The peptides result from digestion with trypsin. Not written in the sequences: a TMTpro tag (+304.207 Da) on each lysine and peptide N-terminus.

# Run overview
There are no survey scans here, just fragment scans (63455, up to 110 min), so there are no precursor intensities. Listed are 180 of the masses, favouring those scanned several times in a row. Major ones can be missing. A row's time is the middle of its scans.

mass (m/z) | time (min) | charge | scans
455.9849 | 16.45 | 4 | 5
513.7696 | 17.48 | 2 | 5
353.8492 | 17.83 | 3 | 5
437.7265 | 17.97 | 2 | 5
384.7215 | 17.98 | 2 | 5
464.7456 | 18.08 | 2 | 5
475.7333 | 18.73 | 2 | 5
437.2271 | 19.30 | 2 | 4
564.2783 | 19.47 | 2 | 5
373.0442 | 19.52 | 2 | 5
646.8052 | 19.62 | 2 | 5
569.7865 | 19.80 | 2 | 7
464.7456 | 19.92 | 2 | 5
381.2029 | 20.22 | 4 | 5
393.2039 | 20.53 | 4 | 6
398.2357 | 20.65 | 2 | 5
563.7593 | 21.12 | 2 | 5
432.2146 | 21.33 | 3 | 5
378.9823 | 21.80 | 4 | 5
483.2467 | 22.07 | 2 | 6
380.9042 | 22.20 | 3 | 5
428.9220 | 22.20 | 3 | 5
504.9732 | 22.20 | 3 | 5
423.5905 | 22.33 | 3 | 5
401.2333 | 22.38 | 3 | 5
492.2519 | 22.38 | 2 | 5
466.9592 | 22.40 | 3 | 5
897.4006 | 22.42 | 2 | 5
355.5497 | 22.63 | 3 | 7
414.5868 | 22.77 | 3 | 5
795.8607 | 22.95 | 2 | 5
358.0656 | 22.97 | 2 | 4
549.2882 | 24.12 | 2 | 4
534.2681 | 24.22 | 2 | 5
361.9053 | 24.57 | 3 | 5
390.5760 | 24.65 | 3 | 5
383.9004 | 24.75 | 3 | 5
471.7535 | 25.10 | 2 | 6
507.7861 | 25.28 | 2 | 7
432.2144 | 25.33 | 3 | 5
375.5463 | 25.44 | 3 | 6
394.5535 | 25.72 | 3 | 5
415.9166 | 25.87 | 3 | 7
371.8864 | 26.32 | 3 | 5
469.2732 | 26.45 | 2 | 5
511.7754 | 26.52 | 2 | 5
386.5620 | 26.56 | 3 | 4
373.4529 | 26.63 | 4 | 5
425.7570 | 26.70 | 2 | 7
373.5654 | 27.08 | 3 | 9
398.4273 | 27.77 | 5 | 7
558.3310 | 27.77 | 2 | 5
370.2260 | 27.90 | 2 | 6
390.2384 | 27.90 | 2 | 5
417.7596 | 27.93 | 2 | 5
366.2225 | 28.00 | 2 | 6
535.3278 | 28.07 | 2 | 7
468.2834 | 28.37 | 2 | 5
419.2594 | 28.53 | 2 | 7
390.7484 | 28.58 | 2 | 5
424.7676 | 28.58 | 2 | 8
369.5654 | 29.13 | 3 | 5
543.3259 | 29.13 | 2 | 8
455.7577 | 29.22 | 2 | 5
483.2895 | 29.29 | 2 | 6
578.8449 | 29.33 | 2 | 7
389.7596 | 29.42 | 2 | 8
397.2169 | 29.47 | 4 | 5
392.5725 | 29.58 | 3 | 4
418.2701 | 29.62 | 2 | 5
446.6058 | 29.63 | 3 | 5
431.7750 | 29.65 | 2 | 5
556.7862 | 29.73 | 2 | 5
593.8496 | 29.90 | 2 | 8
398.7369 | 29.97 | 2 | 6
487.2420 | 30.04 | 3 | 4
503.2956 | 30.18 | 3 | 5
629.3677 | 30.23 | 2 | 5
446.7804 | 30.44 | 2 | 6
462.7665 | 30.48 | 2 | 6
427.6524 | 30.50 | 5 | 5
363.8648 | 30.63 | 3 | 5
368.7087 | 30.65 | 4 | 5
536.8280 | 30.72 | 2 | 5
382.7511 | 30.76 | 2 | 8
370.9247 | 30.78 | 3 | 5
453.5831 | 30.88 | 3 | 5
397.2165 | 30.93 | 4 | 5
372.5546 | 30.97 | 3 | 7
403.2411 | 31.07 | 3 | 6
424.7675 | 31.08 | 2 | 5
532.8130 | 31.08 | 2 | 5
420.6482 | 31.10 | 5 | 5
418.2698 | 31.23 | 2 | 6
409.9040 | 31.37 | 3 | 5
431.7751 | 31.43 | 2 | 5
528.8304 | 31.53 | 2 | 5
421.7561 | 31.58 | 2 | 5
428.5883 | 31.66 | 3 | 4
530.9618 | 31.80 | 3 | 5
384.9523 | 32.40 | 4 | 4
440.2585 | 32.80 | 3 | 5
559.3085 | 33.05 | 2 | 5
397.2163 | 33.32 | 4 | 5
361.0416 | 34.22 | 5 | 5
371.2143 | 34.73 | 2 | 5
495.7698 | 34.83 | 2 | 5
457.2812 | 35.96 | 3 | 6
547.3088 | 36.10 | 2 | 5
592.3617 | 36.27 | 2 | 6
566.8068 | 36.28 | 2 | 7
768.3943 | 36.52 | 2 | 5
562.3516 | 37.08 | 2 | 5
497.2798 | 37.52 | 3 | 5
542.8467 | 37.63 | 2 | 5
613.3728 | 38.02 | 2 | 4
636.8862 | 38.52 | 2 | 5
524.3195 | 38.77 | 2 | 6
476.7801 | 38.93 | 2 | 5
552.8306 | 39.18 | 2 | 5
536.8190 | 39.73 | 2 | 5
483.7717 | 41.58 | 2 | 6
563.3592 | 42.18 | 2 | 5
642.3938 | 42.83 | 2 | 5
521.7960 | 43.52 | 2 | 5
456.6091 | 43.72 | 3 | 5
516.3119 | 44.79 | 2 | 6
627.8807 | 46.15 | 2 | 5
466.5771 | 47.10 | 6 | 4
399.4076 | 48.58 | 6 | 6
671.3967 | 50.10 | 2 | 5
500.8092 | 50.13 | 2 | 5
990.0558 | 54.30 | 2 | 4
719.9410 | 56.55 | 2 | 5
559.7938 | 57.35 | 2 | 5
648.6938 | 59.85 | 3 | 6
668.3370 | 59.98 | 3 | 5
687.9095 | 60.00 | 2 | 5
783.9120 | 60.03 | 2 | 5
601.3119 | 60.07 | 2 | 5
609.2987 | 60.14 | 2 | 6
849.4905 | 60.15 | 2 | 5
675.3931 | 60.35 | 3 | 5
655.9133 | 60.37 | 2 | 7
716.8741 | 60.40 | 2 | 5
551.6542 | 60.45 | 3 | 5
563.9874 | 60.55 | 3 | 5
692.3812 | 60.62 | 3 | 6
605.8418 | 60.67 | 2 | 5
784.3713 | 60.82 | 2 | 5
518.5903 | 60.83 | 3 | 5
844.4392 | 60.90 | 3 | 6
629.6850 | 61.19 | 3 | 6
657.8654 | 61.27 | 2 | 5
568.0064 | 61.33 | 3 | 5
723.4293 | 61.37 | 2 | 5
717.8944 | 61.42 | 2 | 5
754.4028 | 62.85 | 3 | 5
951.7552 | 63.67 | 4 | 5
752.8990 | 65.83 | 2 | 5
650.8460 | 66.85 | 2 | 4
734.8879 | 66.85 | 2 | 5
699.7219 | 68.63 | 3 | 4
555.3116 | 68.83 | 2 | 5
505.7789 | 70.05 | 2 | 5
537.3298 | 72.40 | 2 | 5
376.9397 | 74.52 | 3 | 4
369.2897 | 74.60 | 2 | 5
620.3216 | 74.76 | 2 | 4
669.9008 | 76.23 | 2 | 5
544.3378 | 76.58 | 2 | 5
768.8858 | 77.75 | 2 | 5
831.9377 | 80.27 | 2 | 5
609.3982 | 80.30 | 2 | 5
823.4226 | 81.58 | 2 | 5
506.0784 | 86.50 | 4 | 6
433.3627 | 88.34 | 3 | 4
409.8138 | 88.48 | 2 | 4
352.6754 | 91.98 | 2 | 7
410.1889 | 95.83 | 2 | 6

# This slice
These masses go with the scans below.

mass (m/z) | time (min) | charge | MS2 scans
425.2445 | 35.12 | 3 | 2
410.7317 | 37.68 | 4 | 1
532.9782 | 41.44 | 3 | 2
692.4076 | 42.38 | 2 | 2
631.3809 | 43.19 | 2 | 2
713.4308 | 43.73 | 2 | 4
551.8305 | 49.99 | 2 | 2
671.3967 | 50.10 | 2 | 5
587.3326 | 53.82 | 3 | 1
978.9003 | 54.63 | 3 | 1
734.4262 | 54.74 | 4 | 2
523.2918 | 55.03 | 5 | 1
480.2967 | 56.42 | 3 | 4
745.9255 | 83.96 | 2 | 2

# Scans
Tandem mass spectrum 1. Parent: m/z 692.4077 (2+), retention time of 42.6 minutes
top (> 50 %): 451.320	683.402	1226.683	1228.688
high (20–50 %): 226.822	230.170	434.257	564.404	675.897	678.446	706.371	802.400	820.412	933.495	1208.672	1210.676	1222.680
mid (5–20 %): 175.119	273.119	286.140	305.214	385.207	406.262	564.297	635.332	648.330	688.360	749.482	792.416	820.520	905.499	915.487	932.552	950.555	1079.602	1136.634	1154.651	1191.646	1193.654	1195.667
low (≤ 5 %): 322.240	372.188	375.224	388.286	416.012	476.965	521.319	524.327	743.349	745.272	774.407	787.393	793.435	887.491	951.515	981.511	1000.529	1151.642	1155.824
What it could be: no confident match

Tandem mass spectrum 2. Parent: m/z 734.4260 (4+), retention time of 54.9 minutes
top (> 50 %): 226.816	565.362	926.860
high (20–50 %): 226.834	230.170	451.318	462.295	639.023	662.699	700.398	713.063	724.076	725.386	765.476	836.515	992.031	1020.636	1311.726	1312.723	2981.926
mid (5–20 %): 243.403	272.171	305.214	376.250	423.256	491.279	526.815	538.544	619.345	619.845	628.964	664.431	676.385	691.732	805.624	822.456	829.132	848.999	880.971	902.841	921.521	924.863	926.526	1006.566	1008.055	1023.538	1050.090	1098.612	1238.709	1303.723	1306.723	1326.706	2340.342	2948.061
What it could be: {"AKDEADEKDAIATVNK": "99%"}
Peak annotations: 305.214 whole tag; 376.250 b1; 451.318 y1; 462.295 b3++; 526.815 b4++; 565.362 y2; 619.845 b6++; 639.023 b9+++; 662.699 b10+++; 664.431 y3; 700.398 b11+++; 724.076 b12+++; 765.476 y4; 836.515 y5; 848.999 y10++; 1006.566 y13++; 1020.636 y7; 1050.090 b11++

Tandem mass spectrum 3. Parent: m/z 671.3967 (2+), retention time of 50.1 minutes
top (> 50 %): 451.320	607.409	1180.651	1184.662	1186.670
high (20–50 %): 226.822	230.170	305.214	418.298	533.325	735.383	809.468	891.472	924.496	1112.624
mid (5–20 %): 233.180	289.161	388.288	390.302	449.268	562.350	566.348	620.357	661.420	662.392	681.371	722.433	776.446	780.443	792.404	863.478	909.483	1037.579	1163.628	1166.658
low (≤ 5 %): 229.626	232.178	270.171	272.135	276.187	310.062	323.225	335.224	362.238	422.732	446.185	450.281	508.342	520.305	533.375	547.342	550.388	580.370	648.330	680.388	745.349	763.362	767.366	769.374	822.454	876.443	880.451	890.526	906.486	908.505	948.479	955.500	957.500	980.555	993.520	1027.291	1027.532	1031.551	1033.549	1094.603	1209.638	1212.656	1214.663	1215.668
What it could be: {"LDSDGVK": "99%"}
Peak annotations: 305.214 whole tag; 390.302 a1; 418.298 b1; 451.320 y1; 533.325 b2; 550.388 y2; 607.409 y3; 620.357 b3; 662.392 parent-H2O++; 722.433 y4; 735.383 b4; 792.404 b5; 809.468 y5; 863.478 a6; 891.472 b6; 906.486 y6-H2O; 924.496 y6

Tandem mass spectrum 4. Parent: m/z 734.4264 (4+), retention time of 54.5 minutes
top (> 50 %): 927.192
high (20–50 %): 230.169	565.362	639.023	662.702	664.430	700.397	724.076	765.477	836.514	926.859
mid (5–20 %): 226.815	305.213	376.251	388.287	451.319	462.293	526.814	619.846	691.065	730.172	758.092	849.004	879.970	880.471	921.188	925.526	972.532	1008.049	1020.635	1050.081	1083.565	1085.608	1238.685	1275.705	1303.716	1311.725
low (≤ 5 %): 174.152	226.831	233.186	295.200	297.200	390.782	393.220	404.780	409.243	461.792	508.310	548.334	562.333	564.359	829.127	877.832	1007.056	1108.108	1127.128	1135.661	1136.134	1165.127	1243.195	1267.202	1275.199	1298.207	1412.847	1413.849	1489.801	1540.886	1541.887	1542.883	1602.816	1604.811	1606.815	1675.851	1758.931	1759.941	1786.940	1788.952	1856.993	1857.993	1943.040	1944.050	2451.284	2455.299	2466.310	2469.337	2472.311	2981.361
The same precursor as scan 2 and at about the same time. The peaks in common include that scan's b12+++, y1, y2, y3, y4, y5, y7 and y10++.
What it could be: {"AKDEADEKDAIATVNK": "99%"}
Peak annotations: 305.213 whole tag; 376.251 b1; 404.780 b2++; 451.319 y1; 462.293 b3++; 526.814 b4++; 548.334 y2-NH3; 562.333 b5++; 565.362 y2; 619.846 b6++; 639.023 b9+++; 662.702 b10+++; 664.430 y3; 700.397 b11+++; 724.076 b12+++; 730.172 parent-NH3++++; 765.477 y4; 836.514 y5; 849.004 y10++; 1020.635 y7; 1085.608 b12++; 1127.128 b13-H2O++; 1135.661 y8; 1136.134 b13++; 1238.685 b6

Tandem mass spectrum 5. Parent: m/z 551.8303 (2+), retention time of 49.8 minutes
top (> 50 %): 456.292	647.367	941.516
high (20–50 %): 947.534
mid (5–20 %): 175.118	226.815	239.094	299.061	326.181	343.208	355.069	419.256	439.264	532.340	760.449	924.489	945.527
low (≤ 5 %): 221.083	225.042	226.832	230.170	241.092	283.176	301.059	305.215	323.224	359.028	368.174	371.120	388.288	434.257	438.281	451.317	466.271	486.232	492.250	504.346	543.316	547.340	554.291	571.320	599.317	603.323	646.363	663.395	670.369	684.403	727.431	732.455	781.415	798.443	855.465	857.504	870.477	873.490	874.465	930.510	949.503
What it could be: {"NIDIPAR": "50%", "NIDLPAR": "50%"}
Peak annotations (top candidate): 175.118 y1; 305.215 whole tag; 326.181 y3-NH3; 343.208 y3; 419.256 b1; 438.281 y4-H2O; 439.264 y4-NH3; 456.292 y4; 504.346 a2; 532.340 b2; 543.316 parent-NH3++; 554.291 y5-NH3; 571.320 y5; 647.367 b3; 684.403 y6; 732.455 a4; 760.449 b4; 857.504 b5

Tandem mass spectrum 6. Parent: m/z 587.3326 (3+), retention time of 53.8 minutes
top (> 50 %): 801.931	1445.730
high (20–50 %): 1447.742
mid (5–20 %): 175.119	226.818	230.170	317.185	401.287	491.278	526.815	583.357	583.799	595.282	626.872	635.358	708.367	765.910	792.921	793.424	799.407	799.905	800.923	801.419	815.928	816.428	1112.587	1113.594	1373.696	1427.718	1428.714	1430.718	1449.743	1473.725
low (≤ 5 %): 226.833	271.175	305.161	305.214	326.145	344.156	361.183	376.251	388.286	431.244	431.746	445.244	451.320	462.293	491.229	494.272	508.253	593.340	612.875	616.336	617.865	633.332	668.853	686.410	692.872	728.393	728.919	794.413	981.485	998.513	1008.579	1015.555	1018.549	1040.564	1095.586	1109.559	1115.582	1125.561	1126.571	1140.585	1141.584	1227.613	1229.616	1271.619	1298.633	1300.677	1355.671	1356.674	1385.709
What it could be: {"ADKELSFGER": "99%"}
Peak annotations: 175.119 y1; 305.214 whole tag; 344.156 y3-NH3; 361.183 y3; 376.251 b1; 462.293 b3++; 491.229 y4-NH3; 491.278 b2; 508.253 y4; 526.815 b4++; 583.357 b5++; 595.282 y5; 617.865 b6-H2O++; 626.872 b6++; 635.358 y8++; 692.872 y9++; 708.367 y6; 728.919 b8++

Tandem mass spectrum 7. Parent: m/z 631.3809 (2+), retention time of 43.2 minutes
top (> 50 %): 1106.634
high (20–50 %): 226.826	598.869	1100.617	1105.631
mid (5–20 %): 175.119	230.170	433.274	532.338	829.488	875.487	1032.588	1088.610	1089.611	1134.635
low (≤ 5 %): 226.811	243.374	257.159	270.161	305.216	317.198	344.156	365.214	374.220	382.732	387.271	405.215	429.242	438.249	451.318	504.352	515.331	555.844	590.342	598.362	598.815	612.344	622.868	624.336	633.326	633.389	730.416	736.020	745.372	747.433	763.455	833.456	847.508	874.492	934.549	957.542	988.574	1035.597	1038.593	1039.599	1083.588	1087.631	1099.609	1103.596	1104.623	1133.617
What it could be: {"QVTNQIVR": "99%"}
Peak annotations: 175.119 y1; 257.159 y2-NH3; 305.216 whole tag; 387.271 y3; 433.274 b1; 504.352 a2; 515.331 y4; 532.338 b2; 612.344 y5-NH3; 622.868 parent-NH3++; 633.389 b3; 730.416 y6; 747.433 b4; 829.488 y7; 875.487 b5; 988.574 b6; 1087.631 b7

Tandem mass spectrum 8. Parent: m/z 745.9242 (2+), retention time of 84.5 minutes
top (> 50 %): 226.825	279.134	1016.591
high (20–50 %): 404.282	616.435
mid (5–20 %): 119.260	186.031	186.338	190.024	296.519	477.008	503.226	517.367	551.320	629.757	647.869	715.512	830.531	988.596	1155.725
What it could be: {"VLVVDGEPVPY": "99%"}
Peak annotations: 279.134 y2; 404.282 b1; 517.367 b2; 616.435 b3; 830.531 b5; 988.596 a7; 1016.591 b7

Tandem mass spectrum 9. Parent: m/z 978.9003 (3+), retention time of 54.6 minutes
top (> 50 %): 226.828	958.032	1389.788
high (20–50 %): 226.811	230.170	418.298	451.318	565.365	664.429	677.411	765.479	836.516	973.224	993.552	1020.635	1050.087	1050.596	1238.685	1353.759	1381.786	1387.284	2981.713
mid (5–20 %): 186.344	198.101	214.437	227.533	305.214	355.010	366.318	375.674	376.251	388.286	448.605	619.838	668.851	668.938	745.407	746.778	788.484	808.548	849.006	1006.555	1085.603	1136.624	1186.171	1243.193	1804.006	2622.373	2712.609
The same neutral mass as scan 4, in a different charge state and at about the same time. The peaks in common include scan 4's b12++, y1, y2, y3, y4, y5, y7 and y10++.
What it could be: {"AKDEADEKDAIATVNK": "99%"}
Peak annotations: 305.214 whole tag; 376.251 b1; 451.318 y1; 565.365 y2; 619.838 b6++; 664.429 y3; 765.479 y4; 808.548 b2; 836.516 y5; 849.006 y10++; 958.032 b9++; 973.224 parent-NH3+++; 993.552 b10++; 1006.555 y13++; 1020.635 y7; 1050.087 b11++; 1050.596 b11++ isotope; 1085.603 b12++; 1238.685 b6

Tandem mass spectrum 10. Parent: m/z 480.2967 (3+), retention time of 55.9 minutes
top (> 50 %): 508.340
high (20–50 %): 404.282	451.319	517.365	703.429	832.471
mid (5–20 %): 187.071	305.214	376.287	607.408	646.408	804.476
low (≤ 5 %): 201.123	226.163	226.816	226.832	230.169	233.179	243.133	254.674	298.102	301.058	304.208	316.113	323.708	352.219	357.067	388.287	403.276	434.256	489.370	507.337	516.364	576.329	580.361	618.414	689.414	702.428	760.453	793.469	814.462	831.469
What it could be: {"VIEGEVGK": "99%"}
Peak annotations: 187.071 int. EG; 226.163 y1++; 243.133 int. IE; 254.674 y2++; 298.102 int. EGE-H2O; 304.208 y3++; 305.214 whole tag; 316.113 int. EGE; 376.287 a1; 404.282 b1; 451.319 y1; 489.370 a2; 508.340 y2; 517.365 b2; 607.408 y3; 618.414 a3; 646.408 b3; 703.429 b4; 793.469 y5; 804.476 a5; 814.462 b5-H2O; 832.471 b5

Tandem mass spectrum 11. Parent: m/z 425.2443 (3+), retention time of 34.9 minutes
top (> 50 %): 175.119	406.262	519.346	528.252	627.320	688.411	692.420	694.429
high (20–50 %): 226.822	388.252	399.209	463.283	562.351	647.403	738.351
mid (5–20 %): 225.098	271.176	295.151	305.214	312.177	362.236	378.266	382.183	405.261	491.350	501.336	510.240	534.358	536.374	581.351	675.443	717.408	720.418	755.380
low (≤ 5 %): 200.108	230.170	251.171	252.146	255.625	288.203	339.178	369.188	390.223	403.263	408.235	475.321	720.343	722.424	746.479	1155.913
What it could be: {"TLQVESHR": "99%"}
Peak annotations: 175.119 y1; 200.108 y3++; 225.098 int. SH; 255.625 y4-H2O++; 295.151 y2-NH3; 305.214 whole tag; 312.177 y2; 369.188 y6-H2O++; 378.266 a1; 382.183 y3-NH3; 399.209 y3; 406.262 b1; 491.350 a2; 501.336 b2-H2O; 510.240 y4-H2O; 519.346 b2; 528.252 y4; 627.320 y5; 647.403 b3; 738.351 y6-NH3; 746.479 b4; 755.380 y6

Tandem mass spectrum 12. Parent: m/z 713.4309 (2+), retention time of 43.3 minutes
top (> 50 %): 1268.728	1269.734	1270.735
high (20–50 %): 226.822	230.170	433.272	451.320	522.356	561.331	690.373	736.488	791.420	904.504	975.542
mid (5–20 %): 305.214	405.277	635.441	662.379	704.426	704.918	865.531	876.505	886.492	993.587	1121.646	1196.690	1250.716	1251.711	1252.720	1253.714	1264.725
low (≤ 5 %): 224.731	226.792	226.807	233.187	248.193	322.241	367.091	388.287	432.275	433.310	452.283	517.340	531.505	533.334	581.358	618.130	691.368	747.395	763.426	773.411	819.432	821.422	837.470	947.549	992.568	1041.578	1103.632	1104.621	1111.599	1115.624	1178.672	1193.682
What it could be: {"QQETLAK": "99%"}
Peak annotations: 305.214 whole tag; 405.277 a1; 433.272 b1; 433.310 y1-H2O; 451.320 y1; 522.356 y2; 533.334 a2; 561.331 b2; 635.441 y3; 662.379 a3; 690.373 b3; 704.426 parent-H2O++; 704.918 parent-NH3++; 736.488 y4; 763.426 a4; 773.411 b4-H2O; 791.420 b4; 865.531 y5; 876.505 a5; 886.492 b5-H2O; 904.504 b5; 947.549 a6; 975.542 b6; 993.587 y6

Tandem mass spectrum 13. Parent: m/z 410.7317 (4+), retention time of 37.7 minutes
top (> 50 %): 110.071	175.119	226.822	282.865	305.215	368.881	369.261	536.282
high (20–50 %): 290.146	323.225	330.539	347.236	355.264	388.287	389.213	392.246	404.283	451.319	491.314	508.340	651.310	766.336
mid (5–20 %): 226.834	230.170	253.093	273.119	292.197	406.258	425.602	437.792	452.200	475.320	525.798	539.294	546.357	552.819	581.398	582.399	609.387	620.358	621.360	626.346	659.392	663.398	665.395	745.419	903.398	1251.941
What it could be: {"KHDDFVDR": "99%"}
Peak annotations: 110.071 H immonium; 175.119 y1; 253.093 int. HD; 273.119 y2-NH3; 290.146 y2; 292.197 b2+++; 305.215 whole tag; 330.539 b3+++; 368.881 b4+++; 369.261 b1++; 389.213 y3; 437.792 b2++; 452.200 y7++; 536.282 y4; 552.819 b4++; 626.346 b5++; 651.310 y5; 766.336 y6; 903.398 y7

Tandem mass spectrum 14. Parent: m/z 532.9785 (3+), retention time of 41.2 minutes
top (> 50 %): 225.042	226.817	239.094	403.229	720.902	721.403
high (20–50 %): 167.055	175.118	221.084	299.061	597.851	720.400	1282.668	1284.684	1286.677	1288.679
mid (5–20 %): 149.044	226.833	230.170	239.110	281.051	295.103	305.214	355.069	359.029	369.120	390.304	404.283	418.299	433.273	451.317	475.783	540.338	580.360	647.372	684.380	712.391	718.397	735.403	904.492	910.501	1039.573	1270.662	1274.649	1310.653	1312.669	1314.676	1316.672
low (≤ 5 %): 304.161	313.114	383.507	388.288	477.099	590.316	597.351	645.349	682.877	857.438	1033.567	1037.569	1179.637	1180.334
What it could be: {"INDKDVER": "99%"}
Peak annotations: 175.118 y1; 304.161 y2; 305.214 whole tag; 390.304 a1; 403.229 y3; 418.299 b1; 475.783 y5++; 540.338 b4++; 590.316 y7++; 597.851 b5++; 647.372 b3; 1179.637 y7

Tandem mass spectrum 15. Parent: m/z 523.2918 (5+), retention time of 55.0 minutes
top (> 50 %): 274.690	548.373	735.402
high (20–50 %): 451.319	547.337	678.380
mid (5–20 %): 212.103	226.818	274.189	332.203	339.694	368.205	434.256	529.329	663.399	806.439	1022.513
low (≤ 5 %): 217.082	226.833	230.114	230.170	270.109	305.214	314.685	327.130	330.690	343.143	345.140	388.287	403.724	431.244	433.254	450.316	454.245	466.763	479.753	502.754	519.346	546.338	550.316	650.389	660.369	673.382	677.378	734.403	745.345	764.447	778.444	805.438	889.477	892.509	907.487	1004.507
What it could be: no reliable match
Seems to contain ions of: EIMGATDPK (3+, m/z 523.96): 451.319 y1; 547.337 b2; 548.373 y2; 663.399 y3; 678.380 b3; 735.402 b4; 764.447 y4; 806.439 b5; 892.509 y6; 907.487 b6; 1022.513 b7

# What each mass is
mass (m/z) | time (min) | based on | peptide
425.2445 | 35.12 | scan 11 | TLQVESHR
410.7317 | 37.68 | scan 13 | KHDDFVDR
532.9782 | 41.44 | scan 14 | INDKDVER
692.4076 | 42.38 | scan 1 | unknown
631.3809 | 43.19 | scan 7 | QVTNQIVR
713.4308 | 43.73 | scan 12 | QQETLAK
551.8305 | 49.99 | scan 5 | NIDIPAR (I or L uncertain)
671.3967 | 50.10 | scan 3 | LDSDGVK
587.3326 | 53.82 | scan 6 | ADKELSFGER
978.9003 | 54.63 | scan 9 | AKDEADEKDAIATVNK
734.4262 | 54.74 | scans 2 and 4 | AKDEADEKDAIATVNK
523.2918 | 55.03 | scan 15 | unknown
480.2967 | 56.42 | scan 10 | VIEGEVGK
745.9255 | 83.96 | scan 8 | VLVVDGEPVPY